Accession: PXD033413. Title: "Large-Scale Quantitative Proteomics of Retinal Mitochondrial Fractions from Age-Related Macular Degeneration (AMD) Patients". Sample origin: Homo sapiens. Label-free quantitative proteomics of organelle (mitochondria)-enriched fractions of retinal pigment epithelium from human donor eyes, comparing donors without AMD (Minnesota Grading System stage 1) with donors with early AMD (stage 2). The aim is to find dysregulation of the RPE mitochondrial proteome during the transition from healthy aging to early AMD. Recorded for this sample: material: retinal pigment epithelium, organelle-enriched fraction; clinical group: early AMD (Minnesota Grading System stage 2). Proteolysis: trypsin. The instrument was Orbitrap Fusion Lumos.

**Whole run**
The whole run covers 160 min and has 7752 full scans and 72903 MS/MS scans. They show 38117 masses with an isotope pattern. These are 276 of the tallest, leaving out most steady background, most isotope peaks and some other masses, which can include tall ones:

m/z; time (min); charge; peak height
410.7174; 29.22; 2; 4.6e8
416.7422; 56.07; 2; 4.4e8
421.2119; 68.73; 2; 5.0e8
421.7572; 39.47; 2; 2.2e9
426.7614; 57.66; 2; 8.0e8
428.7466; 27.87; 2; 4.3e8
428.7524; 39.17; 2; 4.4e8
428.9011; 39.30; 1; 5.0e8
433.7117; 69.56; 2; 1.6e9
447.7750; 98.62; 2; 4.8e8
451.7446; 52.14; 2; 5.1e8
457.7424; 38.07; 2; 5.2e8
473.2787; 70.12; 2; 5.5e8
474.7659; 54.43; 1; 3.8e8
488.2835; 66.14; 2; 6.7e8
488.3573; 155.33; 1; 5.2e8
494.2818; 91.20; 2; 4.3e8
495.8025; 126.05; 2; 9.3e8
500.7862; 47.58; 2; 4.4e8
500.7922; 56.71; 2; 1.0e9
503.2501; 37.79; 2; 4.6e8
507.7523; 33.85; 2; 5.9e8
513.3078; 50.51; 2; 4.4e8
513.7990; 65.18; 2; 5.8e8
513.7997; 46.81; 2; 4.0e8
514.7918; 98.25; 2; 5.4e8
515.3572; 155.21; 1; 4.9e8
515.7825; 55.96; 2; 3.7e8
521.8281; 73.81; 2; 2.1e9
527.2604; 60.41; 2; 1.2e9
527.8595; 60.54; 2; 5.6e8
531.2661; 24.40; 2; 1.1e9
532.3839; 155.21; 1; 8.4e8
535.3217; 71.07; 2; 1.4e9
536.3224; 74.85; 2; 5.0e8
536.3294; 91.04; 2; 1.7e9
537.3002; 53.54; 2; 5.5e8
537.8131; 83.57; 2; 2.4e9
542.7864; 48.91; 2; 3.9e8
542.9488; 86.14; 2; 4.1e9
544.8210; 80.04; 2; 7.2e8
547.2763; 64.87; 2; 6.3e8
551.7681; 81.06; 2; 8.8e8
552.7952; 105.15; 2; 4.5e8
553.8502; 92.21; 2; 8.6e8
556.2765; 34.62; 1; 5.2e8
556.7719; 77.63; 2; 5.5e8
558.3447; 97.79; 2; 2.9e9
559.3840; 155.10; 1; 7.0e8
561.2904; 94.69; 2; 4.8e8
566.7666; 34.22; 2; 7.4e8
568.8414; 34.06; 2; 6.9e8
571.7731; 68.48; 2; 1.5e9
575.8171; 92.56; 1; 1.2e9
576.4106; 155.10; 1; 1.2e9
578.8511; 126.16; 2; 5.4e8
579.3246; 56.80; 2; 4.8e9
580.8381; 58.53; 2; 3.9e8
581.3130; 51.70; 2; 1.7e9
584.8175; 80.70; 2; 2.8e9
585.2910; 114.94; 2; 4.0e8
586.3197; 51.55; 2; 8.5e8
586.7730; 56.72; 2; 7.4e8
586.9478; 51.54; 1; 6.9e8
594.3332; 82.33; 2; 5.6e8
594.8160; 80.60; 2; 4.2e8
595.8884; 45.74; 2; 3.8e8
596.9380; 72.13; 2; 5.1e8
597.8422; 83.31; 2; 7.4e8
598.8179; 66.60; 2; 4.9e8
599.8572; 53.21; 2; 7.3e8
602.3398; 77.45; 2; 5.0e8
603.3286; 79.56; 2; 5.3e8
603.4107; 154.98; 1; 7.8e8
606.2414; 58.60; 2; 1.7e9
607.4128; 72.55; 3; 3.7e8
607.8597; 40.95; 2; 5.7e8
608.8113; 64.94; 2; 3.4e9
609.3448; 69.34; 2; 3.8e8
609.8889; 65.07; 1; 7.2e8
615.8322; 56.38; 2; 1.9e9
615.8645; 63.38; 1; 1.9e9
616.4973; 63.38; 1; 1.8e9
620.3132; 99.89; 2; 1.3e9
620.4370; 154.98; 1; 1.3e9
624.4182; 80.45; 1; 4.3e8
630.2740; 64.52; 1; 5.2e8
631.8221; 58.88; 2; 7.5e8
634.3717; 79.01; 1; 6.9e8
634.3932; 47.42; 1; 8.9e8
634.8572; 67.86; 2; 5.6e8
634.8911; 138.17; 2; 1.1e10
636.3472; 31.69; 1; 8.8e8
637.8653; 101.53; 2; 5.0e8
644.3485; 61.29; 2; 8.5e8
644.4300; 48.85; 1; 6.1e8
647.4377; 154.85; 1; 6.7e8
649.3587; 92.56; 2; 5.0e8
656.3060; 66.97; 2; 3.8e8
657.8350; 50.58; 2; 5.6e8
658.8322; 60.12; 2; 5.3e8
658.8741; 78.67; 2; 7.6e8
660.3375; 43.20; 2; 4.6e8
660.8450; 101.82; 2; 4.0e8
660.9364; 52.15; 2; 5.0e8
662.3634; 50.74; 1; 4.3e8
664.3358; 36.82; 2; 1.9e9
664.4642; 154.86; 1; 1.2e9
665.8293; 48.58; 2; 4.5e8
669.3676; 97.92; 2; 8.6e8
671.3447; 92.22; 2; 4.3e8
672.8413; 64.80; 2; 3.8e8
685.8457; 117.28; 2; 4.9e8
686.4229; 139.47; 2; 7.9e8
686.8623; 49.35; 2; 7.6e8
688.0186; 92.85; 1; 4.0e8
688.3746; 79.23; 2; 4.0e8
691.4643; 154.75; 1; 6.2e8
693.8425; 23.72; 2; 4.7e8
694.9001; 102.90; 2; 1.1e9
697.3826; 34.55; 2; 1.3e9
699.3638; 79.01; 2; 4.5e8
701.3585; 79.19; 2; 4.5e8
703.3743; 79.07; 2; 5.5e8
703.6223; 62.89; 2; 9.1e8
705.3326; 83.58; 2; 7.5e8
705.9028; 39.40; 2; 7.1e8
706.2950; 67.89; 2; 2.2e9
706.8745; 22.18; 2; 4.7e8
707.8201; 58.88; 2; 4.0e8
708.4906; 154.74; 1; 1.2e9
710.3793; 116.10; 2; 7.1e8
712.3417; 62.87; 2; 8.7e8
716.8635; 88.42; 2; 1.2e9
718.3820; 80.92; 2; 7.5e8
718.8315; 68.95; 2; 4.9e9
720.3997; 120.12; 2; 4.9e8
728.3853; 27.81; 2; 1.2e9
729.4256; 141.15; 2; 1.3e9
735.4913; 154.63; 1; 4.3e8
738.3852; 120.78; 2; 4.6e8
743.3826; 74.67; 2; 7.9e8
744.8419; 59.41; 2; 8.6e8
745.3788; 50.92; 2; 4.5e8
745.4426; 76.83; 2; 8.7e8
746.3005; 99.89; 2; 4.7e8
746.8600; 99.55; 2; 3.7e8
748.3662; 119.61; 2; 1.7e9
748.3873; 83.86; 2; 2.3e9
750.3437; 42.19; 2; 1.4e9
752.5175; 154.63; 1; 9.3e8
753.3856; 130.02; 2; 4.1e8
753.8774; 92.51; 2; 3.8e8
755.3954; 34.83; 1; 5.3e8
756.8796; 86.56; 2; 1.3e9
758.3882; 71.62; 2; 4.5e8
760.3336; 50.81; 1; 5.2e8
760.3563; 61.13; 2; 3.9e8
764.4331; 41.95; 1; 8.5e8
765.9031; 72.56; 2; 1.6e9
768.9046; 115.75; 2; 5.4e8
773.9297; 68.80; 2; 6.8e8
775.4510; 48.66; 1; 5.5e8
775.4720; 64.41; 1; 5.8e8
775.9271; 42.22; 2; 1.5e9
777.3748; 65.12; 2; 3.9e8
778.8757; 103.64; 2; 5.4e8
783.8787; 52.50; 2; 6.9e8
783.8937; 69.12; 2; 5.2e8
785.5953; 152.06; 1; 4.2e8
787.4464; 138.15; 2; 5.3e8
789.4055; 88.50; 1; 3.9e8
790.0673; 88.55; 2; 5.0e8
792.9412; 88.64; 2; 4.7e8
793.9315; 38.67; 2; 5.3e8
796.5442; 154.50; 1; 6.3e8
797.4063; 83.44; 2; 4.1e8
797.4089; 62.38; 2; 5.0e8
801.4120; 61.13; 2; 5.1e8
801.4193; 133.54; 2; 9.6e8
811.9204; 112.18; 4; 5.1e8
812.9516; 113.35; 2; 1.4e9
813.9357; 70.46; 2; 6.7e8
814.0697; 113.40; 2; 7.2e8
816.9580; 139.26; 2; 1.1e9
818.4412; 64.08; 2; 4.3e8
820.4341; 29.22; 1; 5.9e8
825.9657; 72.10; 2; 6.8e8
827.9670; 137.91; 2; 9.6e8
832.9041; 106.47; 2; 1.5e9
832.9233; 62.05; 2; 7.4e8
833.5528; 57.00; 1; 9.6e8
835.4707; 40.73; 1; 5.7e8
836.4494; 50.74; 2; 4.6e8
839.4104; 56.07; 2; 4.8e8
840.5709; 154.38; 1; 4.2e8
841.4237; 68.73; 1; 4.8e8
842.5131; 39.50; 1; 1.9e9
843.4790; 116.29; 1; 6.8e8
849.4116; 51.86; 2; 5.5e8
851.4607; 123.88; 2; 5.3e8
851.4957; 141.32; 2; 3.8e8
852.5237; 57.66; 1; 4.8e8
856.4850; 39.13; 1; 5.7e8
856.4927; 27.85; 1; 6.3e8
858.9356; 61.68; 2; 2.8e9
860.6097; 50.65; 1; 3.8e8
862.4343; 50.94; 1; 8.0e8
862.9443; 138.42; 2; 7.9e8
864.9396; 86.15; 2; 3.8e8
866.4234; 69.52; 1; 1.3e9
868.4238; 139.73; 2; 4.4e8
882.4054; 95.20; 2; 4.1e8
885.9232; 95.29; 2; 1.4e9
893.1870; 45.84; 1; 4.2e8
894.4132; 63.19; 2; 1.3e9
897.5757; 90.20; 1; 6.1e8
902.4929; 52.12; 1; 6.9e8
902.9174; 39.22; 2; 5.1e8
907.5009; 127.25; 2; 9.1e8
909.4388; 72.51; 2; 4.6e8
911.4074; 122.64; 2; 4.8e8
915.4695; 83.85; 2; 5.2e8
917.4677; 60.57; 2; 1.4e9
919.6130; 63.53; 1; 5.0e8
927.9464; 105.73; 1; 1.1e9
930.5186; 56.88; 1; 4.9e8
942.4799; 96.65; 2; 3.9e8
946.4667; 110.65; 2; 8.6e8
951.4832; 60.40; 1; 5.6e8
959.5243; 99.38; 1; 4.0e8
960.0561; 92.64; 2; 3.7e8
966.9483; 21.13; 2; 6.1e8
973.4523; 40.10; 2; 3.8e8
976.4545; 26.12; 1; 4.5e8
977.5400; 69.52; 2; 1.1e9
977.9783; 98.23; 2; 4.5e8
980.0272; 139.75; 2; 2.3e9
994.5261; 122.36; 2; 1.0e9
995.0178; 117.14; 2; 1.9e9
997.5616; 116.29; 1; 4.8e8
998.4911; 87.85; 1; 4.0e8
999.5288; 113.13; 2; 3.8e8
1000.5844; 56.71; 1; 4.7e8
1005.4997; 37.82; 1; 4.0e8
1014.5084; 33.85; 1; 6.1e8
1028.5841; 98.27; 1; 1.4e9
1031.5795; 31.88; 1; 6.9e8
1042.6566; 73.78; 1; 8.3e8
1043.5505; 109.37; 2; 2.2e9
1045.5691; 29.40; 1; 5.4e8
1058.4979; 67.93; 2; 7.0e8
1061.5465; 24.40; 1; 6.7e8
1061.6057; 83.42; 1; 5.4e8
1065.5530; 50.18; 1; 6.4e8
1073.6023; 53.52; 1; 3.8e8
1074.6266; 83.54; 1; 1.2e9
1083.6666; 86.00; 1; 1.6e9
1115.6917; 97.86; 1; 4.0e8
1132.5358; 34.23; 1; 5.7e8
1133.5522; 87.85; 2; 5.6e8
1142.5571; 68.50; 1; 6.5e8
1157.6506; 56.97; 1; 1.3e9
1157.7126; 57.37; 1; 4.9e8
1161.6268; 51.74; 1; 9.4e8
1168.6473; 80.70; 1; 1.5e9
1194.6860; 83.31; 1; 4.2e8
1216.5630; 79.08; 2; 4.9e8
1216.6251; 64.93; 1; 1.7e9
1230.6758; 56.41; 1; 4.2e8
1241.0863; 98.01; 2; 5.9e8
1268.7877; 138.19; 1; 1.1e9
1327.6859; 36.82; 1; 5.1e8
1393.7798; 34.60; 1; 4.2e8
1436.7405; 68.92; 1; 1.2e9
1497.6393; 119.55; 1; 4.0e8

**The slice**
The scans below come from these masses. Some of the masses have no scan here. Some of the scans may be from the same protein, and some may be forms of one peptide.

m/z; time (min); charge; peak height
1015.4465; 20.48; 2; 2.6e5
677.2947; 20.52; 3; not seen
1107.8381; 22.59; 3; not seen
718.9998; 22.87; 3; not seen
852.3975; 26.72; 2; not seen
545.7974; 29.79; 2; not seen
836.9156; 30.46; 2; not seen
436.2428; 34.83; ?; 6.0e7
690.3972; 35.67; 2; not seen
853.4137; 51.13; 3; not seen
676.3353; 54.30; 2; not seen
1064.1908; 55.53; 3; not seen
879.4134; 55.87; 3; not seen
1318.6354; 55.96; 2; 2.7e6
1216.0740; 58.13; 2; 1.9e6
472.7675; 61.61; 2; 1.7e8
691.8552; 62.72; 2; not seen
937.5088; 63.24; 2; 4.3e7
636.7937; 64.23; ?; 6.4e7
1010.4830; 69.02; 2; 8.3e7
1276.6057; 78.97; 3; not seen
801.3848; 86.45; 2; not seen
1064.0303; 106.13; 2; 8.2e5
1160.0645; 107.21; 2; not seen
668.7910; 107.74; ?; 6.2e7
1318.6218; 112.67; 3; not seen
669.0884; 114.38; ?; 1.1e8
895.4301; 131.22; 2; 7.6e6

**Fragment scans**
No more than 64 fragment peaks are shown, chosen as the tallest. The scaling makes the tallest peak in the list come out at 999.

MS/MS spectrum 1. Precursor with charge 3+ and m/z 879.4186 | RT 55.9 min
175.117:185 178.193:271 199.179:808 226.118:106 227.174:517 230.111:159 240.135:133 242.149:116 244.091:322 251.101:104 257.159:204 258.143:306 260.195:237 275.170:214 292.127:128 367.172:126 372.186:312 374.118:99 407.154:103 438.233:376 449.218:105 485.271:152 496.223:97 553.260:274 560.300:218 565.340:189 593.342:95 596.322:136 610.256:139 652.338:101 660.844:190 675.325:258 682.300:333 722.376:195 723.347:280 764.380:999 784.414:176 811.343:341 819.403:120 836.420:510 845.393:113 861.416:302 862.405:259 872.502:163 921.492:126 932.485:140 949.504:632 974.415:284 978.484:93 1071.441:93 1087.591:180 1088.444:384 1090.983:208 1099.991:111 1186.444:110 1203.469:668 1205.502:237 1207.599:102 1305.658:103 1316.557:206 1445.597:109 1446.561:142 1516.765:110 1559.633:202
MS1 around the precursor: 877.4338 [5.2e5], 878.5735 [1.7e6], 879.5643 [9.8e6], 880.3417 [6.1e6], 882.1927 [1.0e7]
Best match: LLTQHENIKNEIDNYEEDYQK
Probability correct: 0.99
Matched peaks: a2+ (199.18), b2+ (227.17), int. TQ (230.11), int. EN (244.09), y2-H2O+ (257.16), y2-NH3+ (258.14), y2+ (275.17), int. YQ (292.13), int. TQH (367.17), int. KNE (372.19), int. EED (374.12), int. NYE (407.15), y3+ (438.23), int. ENIK (485.27), y4+ (553.26), a5+ (565.34), b5+ (593.34), b10++ (596.32), b11-NH3++ (652.34), b11++ (660.84), y5+ (682.30), b6+ (722.38), y6+ (811.34), b7-NH3+ (819.40), b7+ (836.42), b8-NH3+ (932.49), b8+ (949.50), y8+ (1088.44), y17++ (1090.98), y9-NH3+ (1186.44), y9+ (1203.47), y10+ (1316.56), y11+ (1445.60), y12+ (1559.63)

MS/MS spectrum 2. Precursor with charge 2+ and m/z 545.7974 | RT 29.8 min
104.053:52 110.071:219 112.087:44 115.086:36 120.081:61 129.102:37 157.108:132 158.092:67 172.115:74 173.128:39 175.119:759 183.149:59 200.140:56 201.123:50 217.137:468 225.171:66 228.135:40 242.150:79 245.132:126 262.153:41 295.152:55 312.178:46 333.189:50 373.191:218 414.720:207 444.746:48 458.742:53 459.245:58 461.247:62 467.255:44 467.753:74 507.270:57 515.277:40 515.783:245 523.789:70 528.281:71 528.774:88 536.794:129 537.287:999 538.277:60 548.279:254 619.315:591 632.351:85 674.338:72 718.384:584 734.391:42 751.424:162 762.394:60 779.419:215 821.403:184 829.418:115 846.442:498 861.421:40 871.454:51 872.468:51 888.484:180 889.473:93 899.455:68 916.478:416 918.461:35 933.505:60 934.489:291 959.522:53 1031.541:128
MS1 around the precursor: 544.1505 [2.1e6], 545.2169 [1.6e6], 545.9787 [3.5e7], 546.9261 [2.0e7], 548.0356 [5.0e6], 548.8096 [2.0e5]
Best match: RLFTNFHR
Probability correct: 0.70
Alternative assignments: RIFTNFHR (prob. 0.30)
Leucine and isoleucine cannot be told apart here.
Matched peaks (first sequence): imm H (110.07), imm R-NH3 (112.09), imm F (120.08), y1-H2O+ (157.11), y1-NH3+ (158.09), y1+ (175.12), y2-NH3+ (295.15), y2+ (312.18), b7++ (458.74), y3+ (459.25), parent-H2O++ (536.79), parent-NH3++ (537.29), b5+ (632.35), y5+ (674.34), a6+ (751.42), b6-NH3+ (762.39), b6+ (779.42), y6+ (821.40), a7+ (888.48), b7-NH3+ (899.46), b7+ (916.48), y7+ (934.49)
Probable second peptide in the scan: MLQVASQASR (2+, m/z 545.79): b2+ (245.13), y2+ (262.15), y3+ (333.19), b3+ (373.19), y4+ (461.25), y5+ (548.28), y6+ (619.32), y7+ (718.38), b8+ (829.42), y8+ (846.44), y9+ (959.52)

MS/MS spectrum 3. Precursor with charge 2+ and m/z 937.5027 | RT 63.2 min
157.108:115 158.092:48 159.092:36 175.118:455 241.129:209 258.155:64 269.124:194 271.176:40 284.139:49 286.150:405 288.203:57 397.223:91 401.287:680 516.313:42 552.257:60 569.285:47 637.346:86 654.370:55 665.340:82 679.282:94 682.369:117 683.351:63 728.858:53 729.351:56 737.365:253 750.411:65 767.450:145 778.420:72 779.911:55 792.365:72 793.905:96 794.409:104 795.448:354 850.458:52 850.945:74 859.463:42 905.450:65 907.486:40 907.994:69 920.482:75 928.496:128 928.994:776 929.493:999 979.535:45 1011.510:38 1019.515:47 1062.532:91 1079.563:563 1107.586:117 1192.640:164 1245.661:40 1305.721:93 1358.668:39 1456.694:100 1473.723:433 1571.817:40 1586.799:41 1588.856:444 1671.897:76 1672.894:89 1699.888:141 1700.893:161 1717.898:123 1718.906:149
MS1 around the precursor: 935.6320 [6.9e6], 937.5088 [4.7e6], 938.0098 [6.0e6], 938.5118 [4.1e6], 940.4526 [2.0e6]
Best match: REPWLLPSQHNDIIR
Probability correct: 0.99
Matched peaks: y1-H2O+ (157.11), y1-NH3+ (158.09), imm W (159.09), y1+ (175.12), a2+ (258.16), b2-NH3+ (269.12), y2-NH3+ (271.18), int. PW (284.14), b2+ (286.15), y2+ (288.20), int. PWL (397.22), y3+ (401.29), y4+ (516.31), b4-NH3+ (552.26), b4+ (569.29), a5+ (654.37), b5-NH3+ (665.34), int. PSQHND (679.28), b5+ (682.37), b12-NH3++ (728.86), b12++ (737.37), a6+ (767.45), b6-NH3+ (778.42), b13++ (793.91), b13++ M+1 (794.41), b6+ (795.45), y14-NH3++ (850.95), parent-H2O++ (928.50), parent-NH3++ (928.99), parent-NH3++ M+1 (929.49), b8+ (979.54), y9-NH3+ (1062.53), y9+ (1079.56), b9+ (1107.59), y10+ (1192.64), y11+ (1305.72), b12-NH3+ (1456.69), b12+ (1473.72), y13-NH3+ (1571.82), b13+ (1586.80), y13+ (1588.86), a14+ (1671.90), a14+ M+1 (1672.89), b14+ (1699.89), b14+ M+1 (1700.89), y14+ (1717.90), y14+ M+1 (1718.91)

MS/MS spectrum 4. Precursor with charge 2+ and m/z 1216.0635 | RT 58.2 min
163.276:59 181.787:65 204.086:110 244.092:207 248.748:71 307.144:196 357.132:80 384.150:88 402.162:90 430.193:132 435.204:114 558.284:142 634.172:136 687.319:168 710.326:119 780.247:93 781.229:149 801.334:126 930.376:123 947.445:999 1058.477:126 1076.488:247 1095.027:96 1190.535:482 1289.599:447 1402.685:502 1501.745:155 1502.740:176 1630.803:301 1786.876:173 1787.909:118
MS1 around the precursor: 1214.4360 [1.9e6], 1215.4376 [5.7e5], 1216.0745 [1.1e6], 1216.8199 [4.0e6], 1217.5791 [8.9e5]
Best match: NETGGGEGVEVLVNEPYEKD[Dehydrated]GEK
Probability correct: 0.75
Alternative assignments: NETGGGEGVEVLVNEPYEKDGE[Dehydrated]K (prob. 0.10); anything else (prob. 0.15)
Positional isomers that this scan does not fully resolve.
Matched peaks (first sequence): b2+ (244.09), b4-H2O+ (384.15), b4+ (402.16), y4+ (430.19), y5+ (558.28), y6+ (687.32), b9+ (801.33), b10+ (930.38), y8+ (947.45), y9-H2O+ (1058.48), y9+ (1076.49), y10+ (1190.54), y11+ (1289.60), y12+ (1402.69), y13+ (1501.75), y13+ M+1 (1502.74), y14+ (1630.80), y16+ (1786.88)

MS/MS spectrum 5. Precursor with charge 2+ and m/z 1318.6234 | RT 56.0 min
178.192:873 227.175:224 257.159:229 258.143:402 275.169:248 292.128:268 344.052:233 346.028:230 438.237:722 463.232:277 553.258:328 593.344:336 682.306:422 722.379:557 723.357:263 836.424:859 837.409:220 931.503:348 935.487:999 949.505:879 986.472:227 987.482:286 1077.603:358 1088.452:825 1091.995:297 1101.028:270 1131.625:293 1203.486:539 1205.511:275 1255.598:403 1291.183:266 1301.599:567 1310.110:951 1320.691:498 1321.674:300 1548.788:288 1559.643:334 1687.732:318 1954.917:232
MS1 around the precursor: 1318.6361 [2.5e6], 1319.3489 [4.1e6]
The same neutral mass as scan 1, in a different charge state and at about the same time. The peaks in common include scan 1's b8+, y2+, y3+, y4+, y5+, y8+, y9+ and y12+.
Best match: LLTQHENIKNEIDNYEEDYQK
Probability correct: 0.99
Matched peaks: b2+ (227.18), y2-H2O+ (257.16), y2-NH3+ (258.14), y2+ (275.17), int. YQ (292.13), y3+ (438.24), y4+ (553.26), b5+ (593.34), y5+ (682.31), b6+ (722.38), b7+ (836.42), b8-H2O+ (931.50), b8+ (949.51), b9+ (1077.60), y8+ (1088.45), y9+ (1203.49), parent-NH3++ (1310.11), b11+ (1320.69), b13+ (1548.79), y12+ (1559.64), y13+ (1687.73), b16+ (1954.92)

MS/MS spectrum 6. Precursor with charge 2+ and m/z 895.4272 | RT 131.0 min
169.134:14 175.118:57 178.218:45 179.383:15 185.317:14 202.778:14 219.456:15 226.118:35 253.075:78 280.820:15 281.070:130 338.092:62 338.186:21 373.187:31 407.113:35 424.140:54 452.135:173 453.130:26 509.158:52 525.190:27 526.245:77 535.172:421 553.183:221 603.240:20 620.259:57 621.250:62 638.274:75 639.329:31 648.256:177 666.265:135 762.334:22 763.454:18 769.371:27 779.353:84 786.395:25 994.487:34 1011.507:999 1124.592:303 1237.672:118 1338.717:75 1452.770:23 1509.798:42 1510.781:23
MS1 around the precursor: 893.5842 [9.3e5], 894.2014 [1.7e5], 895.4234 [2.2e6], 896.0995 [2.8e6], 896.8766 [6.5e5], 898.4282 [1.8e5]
Best match: C[Pyro-carbamidomethyl]HGNTLLPQFLGMYR
Probability correct: 0.75
Alternative assignments: anything else (prob. 0.25)
Matched peaks: y1+ (175.12), int. PQ (226.12), a2+ (253.08), b2+ (281.07), b3+ (338.09), y2+ (338.19), int. PQF (373.19), a4+ (424.14), b4+ (452.14), a5+ (525.19), y4+ (526.25), b5-H2O+ (535.17), b5+ (553.18), a6+ (638.27), y5+ (639.33), b6-H2O+ (648.26), b6+ (666.27), b7-NH3+ (762.33), y6-NH3+ (769.37), b7+ (779.35), y6+ (786.40), y8-NH3+ (994.49), y8+ (1011.51), y9+ (1124.59), y10+ (1237.67), y11+ (1338.72), y12+ (1452.77), y13+ (1509.80)

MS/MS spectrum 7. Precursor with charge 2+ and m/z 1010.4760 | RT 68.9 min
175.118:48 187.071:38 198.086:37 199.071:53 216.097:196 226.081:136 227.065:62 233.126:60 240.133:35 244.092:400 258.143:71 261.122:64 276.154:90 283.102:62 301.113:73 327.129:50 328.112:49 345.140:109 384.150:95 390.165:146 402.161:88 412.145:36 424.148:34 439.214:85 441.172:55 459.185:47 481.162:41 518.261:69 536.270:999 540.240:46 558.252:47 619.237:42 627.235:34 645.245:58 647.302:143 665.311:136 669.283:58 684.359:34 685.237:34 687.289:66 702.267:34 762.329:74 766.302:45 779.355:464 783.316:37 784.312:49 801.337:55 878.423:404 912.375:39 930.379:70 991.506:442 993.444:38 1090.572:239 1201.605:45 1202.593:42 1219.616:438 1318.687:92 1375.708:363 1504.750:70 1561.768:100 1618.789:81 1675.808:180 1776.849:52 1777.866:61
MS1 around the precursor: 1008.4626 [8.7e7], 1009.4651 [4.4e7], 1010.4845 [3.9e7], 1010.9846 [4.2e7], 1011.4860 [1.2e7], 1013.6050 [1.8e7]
Best match: NETGGGEGVEVLVNEPYEK
Probability correct: 0.99
Matched peaks: int. GE (187.07), a2+ (216.10), b2-H2O+ (226.08), b2-NH3+ (227.07), int. PY-CO (233.13), b2+ (244.09), y2-H2O+ (258.14), int. PY (261.12), y2+ (276.15), int. GGGE (301.11), b3-H2O+ (327.13), b3-NH3+ (328.11), b3+ (345.14), b4-H2O+ (384.15), int. EPY (390.17), b4+ (402.16), y3+ (439.21), b5-H2O+ (441.17), b5+ (459.19), y4-H2O+ (518.26), y4+ (536.27), b7-H2O+ (627.24), b7+ (645.25), y5-H2O+ (647.30), y5+ (665.31), b8-NH3+ (685.24), b8+ (702.27), y6-NH3+ (762.33), y6+ (779.36), b9-NH3+ (784.31), b9+ (801.34), y7+ (878.42), b10-H2O+ (912.38), b10+ (930.38), y8+ (991.51), y9+ (1090.57), y10-H2O+ (1201.61), y10-NH3+ (1202.59), y10+ (1219.62), y11+ (1318.69), y12+ (1375.71), y13+ (1504.75), y14+ (1561.77), y15+ (1618.79), y16+ (1675.81), y17+ (1776.85), y17+ M+1 (1777.87)

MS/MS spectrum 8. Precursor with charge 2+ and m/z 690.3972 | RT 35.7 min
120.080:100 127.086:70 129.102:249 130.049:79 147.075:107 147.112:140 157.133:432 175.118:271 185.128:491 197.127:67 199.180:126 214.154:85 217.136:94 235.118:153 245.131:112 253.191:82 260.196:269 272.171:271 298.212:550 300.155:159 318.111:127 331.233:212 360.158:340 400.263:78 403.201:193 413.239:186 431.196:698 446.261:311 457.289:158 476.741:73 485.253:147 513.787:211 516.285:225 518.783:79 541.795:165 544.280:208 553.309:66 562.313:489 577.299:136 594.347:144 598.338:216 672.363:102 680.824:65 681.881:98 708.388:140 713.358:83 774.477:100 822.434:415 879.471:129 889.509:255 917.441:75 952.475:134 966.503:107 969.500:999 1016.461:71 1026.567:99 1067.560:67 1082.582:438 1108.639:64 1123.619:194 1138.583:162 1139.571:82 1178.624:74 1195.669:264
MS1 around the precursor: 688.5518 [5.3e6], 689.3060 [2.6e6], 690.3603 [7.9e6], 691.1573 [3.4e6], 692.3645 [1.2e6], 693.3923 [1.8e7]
Best match: AILIFNNHGKPR
Probability correct: 0.99
Matched peaks: imm F (120.08), a2+ (157.13), y1+ (175.12), b2+ (185.13), y2+ (272.17), b3+ (298.21), y3+ (400.26), y4+ (457.29), y8-NH3++ (476.74), y8++ (485.25), y9++ (541.80), y5+ (594.35), y10++ (598.34), parent-NH3++ (681.88), y6+ (708.39), y7+ (822.43), y8-NH3+ (952.48), y8+ (969.50), y9+ (1082.58), y10+ (1195.67)

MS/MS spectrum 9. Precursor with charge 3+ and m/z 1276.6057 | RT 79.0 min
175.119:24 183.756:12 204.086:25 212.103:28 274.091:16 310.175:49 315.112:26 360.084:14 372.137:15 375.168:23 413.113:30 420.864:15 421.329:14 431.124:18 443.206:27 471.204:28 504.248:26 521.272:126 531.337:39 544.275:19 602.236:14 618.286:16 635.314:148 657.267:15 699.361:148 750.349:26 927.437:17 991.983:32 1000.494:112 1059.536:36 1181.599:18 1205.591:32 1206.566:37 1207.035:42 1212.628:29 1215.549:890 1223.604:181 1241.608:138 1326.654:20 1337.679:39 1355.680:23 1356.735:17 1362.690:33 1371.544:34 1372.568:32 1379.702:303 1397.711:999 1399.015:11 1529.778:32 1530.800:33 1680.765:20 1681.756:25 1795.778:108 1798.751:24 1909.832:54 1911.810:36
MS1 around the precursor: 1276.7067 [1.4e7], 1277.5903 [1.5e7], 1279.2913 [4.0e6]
Best match: no peptide assigned

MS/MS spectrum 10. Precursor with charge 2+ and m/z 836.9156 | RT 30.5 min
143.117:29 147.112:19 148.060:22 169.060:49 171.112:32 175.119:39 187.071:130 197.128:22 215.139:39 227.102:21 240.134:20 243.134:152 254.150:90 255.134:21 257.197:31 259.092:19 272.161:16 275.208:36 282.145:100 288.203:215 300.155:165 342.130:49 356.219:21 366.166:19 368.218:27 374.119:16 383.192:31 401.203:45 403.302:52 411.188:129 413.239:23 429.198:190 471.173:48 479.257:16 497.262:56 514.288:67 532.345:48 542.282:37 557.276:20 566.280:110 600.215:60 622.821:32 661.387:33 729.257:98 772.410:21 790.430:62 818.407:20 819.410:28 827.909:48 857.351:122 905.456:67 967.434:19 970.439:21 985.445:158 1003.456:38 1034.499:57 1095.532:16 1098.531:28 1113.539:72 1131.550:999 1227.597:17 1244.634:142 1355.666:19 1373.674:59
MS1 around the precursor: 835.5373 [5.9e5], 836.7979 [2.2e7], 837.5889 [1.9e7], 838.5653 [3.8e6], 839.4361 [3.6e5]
Best match: EGLELPEDEEEKKK
Probability correct: 0.99
Matched peaks: int. GL-CO (143.12), y1+ (147.11), b2-H2O+ (169.06), int. GL (171.11), b2+ (187.07), int. LE-CO (215.14), int. PE (227.10), int. LE (243.13), y2-H2O+ (257.20), int. EE (259.09), a3+ (272.16), y2+ (275.21), b3-H2O+ (282.15), b3+ (300.16), int. PED (342.13), int. LEL (356.22), int. EDE (374.12), a4+ (401.20), y3+ (403.30), b4-H2O+ (411.19), int. GLEL (413.24), b4+ (429.20), int. PEDE (471.17), a5+ (514.29), y4+ (532.35), b5+ (542.28), y9-H2O++ (557.28), y9++ (566.28), int. PEDEE (600.22), y10++ (622.82), y5+ (661.39), int. PEDEEE (729.26), y6+ (790.43), parent-H2O++ (827.91), y7+ (905.46), y8+ (1034.50), y9-H2O+ (1113.54), y9+ (1131.55), y10+ (1244.63), y11-H2O+ (1355.67), y11+ (1373.67)

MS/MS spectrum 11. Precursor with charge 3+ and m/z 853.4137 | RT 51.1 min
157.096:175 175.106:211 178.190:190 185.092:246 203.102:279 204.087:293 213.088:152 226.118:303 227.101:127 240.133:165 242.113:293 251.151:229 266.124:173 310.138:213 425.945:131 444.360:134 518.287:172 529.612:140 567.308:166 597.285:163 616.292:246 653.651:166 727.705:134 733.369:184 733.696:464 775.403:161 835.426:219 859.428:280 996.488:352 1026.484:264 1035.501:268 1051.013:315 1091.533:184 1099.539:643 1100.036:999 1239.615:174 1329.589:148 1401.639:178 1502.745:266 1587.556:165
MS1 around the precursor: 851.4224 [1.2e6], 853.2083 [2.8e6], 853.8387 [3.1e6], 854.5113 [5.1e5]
Best match: TTGTPPDSSLVTYELHSRPEQDK
Probability correct: 0.90
Matched peaks: a2+ (175.11), b2-H2O+ (185.09), b2+ (203.10), b3-H2O+ (242.11), int. PPD (310.14), int. PPDSSL (597.29), y5+ (616.29), y7+ (859.43), y8+ (996.49), y18++ (1051.01), y19++ (1099.54), y19++ M+1 (1100.04)

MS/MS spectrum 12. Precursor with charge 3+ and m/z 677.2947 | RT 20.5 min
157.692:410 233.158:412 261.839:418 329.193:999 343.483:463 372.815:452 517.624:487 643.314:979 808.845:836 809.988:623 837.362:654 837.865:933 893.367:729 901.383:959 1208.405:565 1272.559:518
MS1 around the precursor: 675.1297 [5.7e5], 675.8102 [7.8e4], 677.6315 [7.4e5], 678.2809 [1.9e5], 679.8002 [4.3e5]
Best match: LDQGGC[Carbamidomethyl]DNDRQQGAGEPGR
Probability correct: 0.90
Matched peaks: y3+ (329.19), y7+ (643.31), y15++ (808.85), y16++ (837.36), y16++ M+1 (837.87), y17++ (901.38)

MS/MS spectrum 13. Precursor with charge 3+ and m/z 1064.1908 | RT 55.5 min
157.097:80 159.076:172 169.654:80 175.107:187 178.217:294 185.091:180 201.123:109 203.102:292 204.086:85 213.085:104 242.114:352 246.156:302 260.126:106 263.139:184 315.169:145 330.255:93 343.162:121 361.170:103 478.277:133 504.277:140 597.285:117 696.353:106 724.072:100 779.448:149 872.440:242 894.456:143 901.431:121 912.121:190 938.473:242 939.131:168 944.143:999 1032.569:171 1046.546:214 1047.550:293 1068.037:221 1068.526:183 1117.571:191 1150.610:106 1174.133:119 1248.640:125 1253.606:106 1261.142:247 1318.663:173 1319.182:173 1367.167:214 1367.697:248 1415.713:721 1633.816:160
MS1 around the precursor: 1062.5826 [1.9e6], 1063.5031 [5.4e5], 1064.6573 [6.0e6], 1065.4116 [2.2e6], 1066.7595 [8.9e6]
Relative to scan 11, this peptide measures about 632.33 Da heavier. Recurring here: scan 11's b2+. Moved by the same mass, divided by the ion's charge: scan 11's y5+ to 1248.64 (y11+ here), y18++ to 1367.17 (y24++ here), y19++ to 1415.71 (y25++ here).
Best match: TTGTPPDSSLVTYELHSRPEQDKFSQAAK
Probability correct: 0.90
Matched peaks: a2+ (175.11), b2-H2O+ (185.09), y2-NH3+ (201.12), b2+ (203.10), b3-H2O+ (242.11), b3+ (260.13), b4-H2O+ (343.16), b4+ (361.17), y5+ (504.28), y7+ (779.45), y8+ (894.46), y18++ (1068.04), y19++ (1117.57), y20++ (1174.13), y11+ (1248.64), y22++ (1261.14), y23++ (1318.66), y24++ (1367.17), y25++ (1415.71)

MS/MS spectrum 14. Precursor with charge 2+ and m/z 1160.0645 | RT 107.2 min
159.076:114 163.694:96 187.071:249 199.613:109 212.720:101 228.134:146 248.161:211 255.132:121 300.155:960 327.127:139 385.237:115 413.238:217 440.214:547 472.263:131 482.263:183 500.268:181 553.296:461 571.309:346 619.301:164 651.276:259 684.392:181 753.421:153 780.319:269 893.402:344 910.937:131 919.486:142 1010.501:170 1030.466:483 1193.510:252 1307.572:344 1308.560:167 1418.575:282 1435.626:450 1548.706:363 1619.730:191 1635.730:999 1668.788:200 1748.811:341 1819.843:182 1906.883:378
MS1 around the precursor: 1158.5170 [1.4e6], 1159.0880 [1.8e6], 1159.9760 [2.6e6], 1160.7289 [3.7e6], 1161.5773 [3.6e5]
Best match: DALLSALSIQNYHLEC[Carbamidomethyl]NETK
Probability correct: 0.99
Matched peaks: a2+ (159.08), b2+ (187.07), y2+ (248.16), b3+ (300.16), b4+ (413.24), b5-H2O+ (482.26), b5+ (500.27), b6-H2O+ (553.30), b6+ (571.31), y5+ (651.28), b7+ (684.39), b8-H2O+ (753.42), y6+ (780.32), y7+ (893.40), y17++ (1010.50), y8+ (1030.47), y9+ (1193.51), y10+ (1307.57), y11+ (1435.63), y12+ (1548.71), y13+ (1635.73), y14+ (1748.81), y15+ (1819.84), y16+ (1906.88)

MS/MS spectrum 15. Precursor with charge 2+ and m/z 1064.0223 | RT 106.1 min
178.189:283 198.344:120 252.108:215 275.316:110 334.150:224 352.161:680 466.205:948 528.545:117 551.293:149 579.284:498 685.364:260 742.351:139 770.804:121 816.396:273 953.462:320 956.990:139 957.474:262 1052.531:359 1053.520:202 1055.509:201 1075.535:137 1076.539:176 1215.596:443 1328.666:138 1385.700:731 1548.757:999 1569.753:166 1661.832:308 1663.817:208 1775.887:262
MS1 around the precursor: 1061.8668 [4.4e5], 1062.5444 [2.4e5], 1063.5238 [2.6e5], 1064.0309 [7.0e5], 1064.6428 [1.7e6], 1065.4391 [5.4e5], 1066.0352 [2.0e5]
Best match: DVHNIYGLYVHMATAD[Dehydrated]GLR
Probability correct: 0.65
Alternative assignments: DVHNIYGLYVHMAT[Dehydrated]ADGLR (prob. 0.25); anything else (prob. 0.10)
Positional isomers that this scan does not fully resolve.
Matched peaks (first sequence): int. HN (252.11), b3-H2O+ (334.15), b3+ (352.16), b4+ (466.21), a5+ (551.29), b5+ (579.28), y7+ (685.36), b6+ (742.35), y8+ (816.40), y9+ (953.46), y10+ (1052.53), parent-NH3++ (1055.51), y11+ (1215.60), y12+ (1328.67), y13+ (1385.70), y14+ (1548.76), y15+ (1661.83), y16+ (1775.89)

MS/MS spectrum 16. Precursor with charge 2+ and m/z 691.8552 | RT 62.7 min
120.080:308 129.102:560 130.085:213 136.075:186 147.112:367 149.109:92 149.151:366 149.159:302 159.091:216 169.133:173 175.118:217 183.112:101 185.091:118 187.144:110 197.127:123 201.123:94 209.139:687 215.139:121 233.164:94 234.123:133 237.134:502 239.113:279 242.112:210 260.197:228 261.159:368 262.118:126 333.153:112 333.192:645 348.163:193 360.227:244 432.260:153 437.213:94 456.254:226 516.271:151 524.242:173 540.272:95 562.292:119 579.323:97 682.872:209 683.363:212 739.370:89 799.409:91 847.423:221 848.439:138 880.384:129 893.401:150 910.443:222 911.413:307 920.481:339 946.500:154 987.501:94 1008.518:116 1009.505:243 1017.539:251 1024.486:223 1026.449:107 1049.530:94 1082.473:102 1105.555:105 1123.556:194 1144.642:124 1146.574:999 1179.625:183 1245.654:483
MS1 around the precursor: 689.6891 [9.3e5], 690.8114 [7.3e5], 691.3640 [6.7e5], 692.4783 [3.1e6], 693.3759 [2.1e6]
Best match: HVEAVYIDIAD[Dehydrated]R
Probability correct: 0.85
Alternative assignments: anything else (prob. 0.15)
Matched peaks: imm Y (136.08), y1+ (175.12), a2+ (209.14), b2+ (237.13), b3-H2O+ (348.16), b4+ (437.21), y4+ (456.25), y7+ (847.42), y8+ (946.50), y9+ (1017.54), y10+ (1146.57), y11+ (1245.65)

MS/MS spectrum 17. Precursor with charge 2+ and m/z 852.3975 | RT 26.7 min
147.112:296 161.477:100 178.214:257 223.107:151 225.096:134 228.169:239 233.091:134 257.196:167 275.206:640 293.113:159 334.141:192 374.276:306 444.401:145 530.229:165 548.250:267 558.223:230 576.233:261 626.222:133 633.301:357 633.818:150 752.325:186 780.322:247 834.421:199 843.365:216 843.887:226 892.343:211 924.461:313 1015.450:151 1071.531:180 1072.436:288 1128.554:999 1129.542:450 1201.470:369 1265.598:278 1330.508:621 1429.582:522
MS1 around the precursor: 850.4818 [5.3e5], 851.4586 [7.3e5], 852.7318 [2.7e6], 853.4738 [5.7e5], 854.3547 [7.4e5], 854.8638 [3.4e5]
Best match: YSTSHGFYEEEVKK
Probability correct: 0.99
Matched peaks: y1+ (147.11), a2+ (223.11), int. SH (225.10), int. VK (228.17), b2-H2O+ (233.09), y2-H2O+ (257.20), y2+ (275.21), int. YE (293.11), b3-H2O+ (334.14), y3+ (374.28), b5-H2O+ (558.22), b5+ (576.23), y10++ (633.30), b7+ (780.32), parent-NH3++ (843.89), y7+ (924.46), y8+ (1071.53), b9+ (1072.44), y9+ (1128.55), b10+ (1201.47), y10+ (1265.60), b11+ (1330.51), b12+ (1429.58)

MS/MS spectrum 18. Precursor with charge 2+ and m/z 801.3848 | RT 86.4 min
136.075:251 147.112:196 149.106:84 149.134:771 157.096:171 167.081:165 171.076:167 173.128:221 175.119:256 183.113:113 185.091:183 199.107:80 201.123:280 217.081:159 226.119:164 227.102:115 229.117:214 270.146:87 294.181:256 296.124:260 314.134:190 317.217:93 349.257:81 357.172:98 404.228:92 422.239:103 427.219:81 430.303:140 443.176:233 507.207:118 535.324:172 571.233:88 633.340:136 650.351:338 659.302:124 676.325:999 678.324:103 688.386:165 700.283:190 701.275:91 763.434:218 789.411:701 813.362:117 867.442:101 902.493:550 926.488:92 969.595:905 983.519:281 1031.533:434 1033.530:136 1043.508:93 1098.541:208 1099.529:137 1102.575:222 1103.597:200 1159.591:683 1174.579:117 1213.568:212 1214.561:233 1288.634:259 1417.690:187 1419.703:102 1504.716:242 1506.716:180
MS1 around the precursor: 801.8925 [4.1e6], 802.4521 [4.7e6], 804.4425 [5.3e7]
Best match: LSSTDDGYIDLQFK
Probability correct: 0.99
Matched peaks: imm Y (136.08), y1+ (147.11), a2+ (173.13), b2-H2O+ (183.11), b2+ (201.12), b3-H2O+ (270.15), y2+ (294.18), y3-H2O+ (404.23), y3+ (422.24), y4+ (535.32), y5+ (650.35), y6+ (763.43), y7+ (926.49), y8+ (983.52), y9+ (1098.54), y10+ (1213.57), y10+ M+1 (1214.56)
Probable second peptide in the scan: PSEEGAEILPAMAMR (2+, m/z 801.39): y1+ (175.12), b2+ (185.09), b3+ (314.13), b4+ (443.18), b6+ (571.23), y6+ (676.33), y7+ (789.41), b8+ (813.36), y8+ (902.49), y9+ (1031.53), y10+ (1102.58), y11+ (1159.59), y12+ (1288.63), y14+ (1504.72)

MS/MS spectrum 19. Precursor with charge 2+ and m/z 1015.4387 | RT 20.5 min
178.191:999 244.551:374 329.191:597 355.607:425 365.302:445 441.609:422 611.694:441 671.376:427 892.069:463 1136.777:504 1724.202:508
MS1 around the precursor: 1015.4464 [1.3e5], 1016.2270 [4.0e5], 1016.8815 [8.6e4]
Best match: LDQGGC[Carbamidomethyl]DNDRQQGAGEPGR
Probability correct: 0.60
Alternative assignments: anything else (prob. 0.40)
Matched peaks: y3+ (329.19)

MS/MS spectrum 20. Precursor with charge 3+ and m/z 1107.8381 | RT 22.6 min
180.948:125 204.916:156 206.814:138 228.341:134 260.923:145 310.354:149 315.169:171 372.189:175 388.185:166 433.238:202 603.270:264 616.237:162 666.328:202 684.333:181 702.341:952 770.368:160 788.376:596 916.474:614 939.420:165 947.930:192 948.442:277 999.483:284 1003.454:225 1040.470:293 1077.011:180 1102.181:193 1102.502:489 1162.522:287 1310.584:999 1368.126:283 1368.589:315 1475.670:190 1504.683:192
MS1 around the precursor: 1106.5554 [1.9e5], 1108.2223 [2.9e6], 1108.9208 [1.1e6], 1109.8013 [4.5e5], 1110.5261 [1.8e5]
Best match: VSQGSKDPAEGDGAQPEETPRDGD[Dehydrated]KPEETQGK
Probability correct: 0.15
Alternative assignments: VSQGSKDPAEGDGAQPEETPRD[Dehydrated]GDKPEETQGK (prob. 0.15); VSQGSKDPAEGDGAQPEET[Dehydrated]PRDGDKPEETQGK (prob. 0.05); anything else (prob. 0.65)
Positional isomers that this scan does not fully resolve.
Matched peaks (first sequence): b3+ (315.17), b4+ (372.19), int. GSKD (388.19), y4+ (433.24), b7-H2O+ (684.33), b7+ (702.34), y14++ (770.37), y7+ (788.38), y8+ (916.47), y17-NH3++ (939.42), y17++ (947.93), b10+ (999.48), y18-NH3++ (1003.45), parent-NH3+++ (1102.18), y25++ (1310.58), y26++ (1368.13), y28++ (1475.67)

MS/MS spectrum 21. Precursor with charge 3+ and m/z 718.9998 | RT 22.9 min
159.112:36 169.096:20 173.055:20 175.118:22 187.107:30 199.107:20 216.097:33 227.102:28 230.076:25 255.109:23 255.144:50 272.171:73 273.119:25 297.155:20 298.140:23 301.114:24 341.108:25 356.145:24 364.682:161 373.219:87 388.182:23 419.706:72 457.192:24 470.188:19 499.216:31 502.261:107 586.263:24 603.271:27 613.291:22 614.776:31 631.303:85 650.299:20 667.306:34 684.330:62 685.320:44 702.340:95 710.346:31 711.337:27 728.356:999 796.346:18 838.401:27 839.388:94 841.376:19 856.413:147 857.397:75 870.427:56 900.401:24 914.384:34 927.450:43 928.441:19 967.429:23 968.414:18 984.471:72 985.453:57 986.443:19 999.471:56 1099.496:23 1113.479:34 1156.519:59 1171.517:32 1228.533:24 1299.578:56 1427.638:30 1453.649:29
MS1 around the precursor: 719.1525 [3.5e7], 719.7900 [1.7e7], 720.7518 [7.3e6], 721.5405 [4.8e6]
Best match: VSQGSKDPAEGDGAQPEETPR
Probability correct: 0.99
Matched peaks: a2+ (159.11), b2-H2O+ (169.10), int. GD (173.06), y1+ (175.12), b2+ (187.11), int. TP (199.11), int. SQ (216.10), int. PE (227.10), int. GDG (230.08), int. SQG-H2O (255.11), y2-NH3+ (255.14), y2+ (272.17), int. SQG (273.12), b3-H2O+ (297.16), b3-NH3+ (298.14), int. GDGA (301.11), int. PEE (356.15), y6++ (364.68), y3+ (373.22), int. GSKD (388.18), y7-H2O++ (419.71), int. PEET (457.19), int. PAEGD (470.19), y4+ (502.26), b12++ (586.26), y5-H2O+ (613.29), b13++ (614.78), y5+ (631.30), b14++ (650.30), b7-H2O+ (684.33), b7-NH3+ (685.32), b7+ (702.34), y6-H2O+ (710.35), y6+ (728.36), y7-H2O+ (838.40), y7-NH3+ (839.39), y7+ (856.41), b9+ (870.43), y8+ (927.45), y9+ (984.47), b10+ (999.47), y10+ (1099.50), y11+ (1156.52), b12+ (1171.52), b13+ (1228.53), b14+ (1299.58), b15+ (1427.64), y14+ (1453.65)

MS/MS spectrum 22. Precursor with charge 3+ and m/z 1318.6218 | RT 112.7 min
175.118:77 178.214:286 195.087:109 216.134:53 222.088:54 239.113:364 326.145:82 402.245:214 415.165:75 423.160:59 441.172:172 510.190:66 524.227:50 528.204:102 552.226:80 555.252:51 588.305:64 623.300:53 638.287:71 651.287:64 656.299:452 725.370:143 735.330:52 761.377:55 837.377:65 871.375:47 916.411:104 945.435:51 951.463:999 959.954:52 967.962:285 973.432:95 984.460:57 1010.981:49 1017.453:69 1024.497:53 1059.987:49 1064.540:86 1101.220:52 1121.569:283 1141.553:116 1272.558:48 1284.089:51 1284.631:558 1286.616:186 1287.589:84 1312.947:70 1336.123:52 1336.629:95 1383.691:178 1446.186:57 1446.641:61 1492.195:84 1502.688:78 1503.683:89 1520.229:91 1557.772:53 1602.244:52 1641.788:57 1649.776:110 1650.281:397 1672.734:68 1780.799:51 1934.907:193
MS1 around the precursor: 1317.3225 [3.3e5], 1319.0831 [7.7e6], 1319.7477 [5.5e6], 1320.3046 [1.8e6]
Best match: THSDSKPYGPMSVGLDFSLPGMEHVYGIPEHADNLR
Probability correct: 0.99
Matched peaks: y1+ (175.12), int. SK (216.13), b2+ (239.11), b3+ (326.15), y3+ (402.25), int. PGME (415.17), b4-H2O+ (423.16), b4+ (441.17), b5-H2O+ (510.19), b5+ (528.20), int. PGMEH (552.23), y5+ (588.31), b6-H2O+ (638.29), int. PGMEHV (651.29), b6+ (656.30), y6+ (725.37), b7-H2O+ (735.33), y7-NH3+ (837.38), b8+ (916.41), a9+ (945.44), y8+ (951.46), y17++ (967.96), b9+ (973.43), y18++ (1024.50), y9+ (1064.54), y10+ (1121.57), y20++ (1141.55), y11+ (1284.63), parent-NH3+++ (1312.95), y12+ (1383.69), y14+ (1649.78), b16+ (1672.73), y17+ (1934.91)

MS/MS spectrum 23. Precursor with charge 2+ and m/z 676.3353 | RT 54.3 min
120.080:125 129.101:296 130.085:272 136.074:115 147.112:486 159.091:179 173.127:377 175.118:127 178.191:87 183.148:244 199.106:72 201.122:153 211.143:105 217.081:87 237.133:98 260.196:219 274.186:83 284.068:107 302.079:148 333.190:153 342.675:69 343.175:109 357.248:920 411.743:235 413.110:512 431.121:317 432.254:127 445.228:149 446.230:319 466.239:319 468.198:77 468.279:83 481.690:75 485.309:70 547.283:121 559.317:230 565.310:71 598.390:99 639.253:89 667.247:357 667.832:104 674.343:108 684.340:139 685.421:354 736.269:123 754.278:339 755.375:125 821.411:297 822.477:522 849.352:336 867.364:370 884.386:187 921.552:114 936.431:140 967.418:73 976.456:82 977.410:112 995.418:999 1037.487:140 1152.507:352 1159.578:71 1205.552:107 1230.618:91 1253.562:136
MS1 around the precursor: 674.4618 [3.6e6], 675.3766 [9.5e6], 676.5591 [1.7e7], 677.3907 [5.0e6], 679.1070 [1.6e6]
Best match: C[Pyro-carbamidomethyl]GTEVHSLQPLK
Probability correct: 0.70
Alternative assignments: anything else (prob. 0.30)
Matched peaks: y1-H2O+ (129.10), y1-NH3+ (130.09), y1+ (147.11), int. SL-CO (173.13), int. PL-CO (183.15), int. SL (201.12), int. PL (211.14), int. VH (237.13), y2+ (260.20), b3-H2O+ (284.07), b3+ (302.08), y3+ (357.25), y7++ (411.74), b4-H2O+ (413.11), b4+ (431.12), int. HSLQ (466.24), y4-NH3+ (468.28), y4+ (485.31), y5+ (598.39), a6+ (639.25), b6+ (667.25), y6+ (685.42), b7-H2O+ (736.27), b7+ (754.28), y7+ (822.48), b8-H2O+ (849.35), b8+ (867.36), y8+ (921.55), a9+ (967.42), b9-H2O+ (977.41), b9+ (995.42), b11+ (1205.55)

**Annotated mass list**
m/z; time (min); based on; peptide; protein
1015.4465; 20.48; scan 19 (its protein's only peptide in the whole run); LDQGGC[Carbamidomethyl]DNDRQQGAGEPGR (uncertain); SHISA2, if the peptide is right (rests on one peptide)
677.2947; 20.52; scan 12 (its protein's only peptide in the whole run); LDQGGC[Carbamidomethyl]DNDRQQGAGEPGR; SHISA2 (rests on one peptide)
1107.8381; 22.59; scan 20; VSQGSKDPAEGDGAQPEETPRDGD[Dehydrated]KPEETQGK (only a guess); GANAB, if the peptide is right
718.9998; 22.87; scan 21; VSQGSKDPAEGDGAQPEETPR; GANAB
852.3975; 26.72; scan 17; YSTSHGFYEEEVKK; ECHDC1
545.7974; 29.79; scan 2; RLFTNFHR (I or L uncertain); PITPNA (or a close relative)
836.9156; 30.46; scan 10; EGLELPEDEEEKKK; HSP90AA1 (or a close relative)
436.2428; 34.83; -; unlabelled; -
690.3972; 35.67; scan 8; AILIFNNHGKPR; AP3S1
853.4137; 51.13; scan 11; TTGTPPDSSLVTYELHSRPEQDK; DCTN2
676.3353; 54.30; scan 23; C[Pyro-carbamidomethyl]GTEVHSLQPLK (uncertain); PEX2, if the peptide is right
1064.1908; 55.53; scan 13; TTGTPPDSSLVTYELHSRPEQDKFSQAAK; DCTN2
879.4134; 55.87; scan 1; LLTQHENIKNEIDNYEEDYQK; SPTBN1
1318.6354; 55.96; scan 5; LLTQHENIKNEIDNYEEDYQK; SPTBN1
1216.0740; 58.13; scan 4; NETGGGEGVEVLVNEPYEKD[Dehydrated]GEK (site uncertain); PITPNA
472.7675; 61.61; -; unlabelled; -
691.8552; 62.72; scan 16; HVEAVYIDIAD[Dehydrated]R; PITPNA
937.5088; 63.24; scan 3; REPWLLPSQHNDIIR; GANAB
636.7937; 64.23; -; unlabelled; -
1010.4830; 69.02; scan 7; NETGGGEGVEVLVNEPYEK; PITPNA
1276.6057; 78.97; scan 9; unlabelled; -
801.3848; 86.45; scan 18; LSSTDDGYIDLQFK; TMEM230
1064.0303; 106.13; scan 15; DVHNIYGLYVHMATAD[Dehydrated]GLR (site uncertain); GANAB
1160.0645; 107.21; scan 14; DALLSALSIQNYHLEC[Carbamidomethyl]NETK; SPTBN1
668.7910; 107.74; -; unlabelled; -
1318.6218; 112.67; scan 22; THSDSKPYGPMSVGLDFSLPGMEHVYGIPEHADNLR; GANAB
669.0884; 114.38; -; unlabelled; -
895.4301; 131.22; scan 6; C[Pyro-carbamidomethyl]HGNTLLPQFLGMYR (uncertain); PIP4K2C (or a close relative), if the peptide is right

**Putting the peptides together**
- Scans 1, 5 and 14: 2 peptides of Spectrin beta chain, non-erythrocytic 1 (SPTBN1, Q01082). These scans cover residues 949-968 and 1100-1120 of its 2364 residues.
- Scans 2, 4, 7 and 16: 4 peptides of Phosphatidylinositol transfer protein alpha isoform (PITPNA, Q00169). These scans cover residues 32-54, 135-146 and 219-226 of its 270 residues. 1 of the peptides could also come from a close relative.
- Scans 3, 15, 21 and 22: 4 peptides of Neutral alpha-glucosidase AB (GANAB, Q14697). These scans cover residues 186-206, 232-267, 570-588 and 684-698 of its 944 residues. Scan 20 may belong here too.
- Scans 11 and 13: 2 peptides of Dynactin subunit 2 (DCTN2, Q13561). These scans cover residues 195-223 of its 401 residues.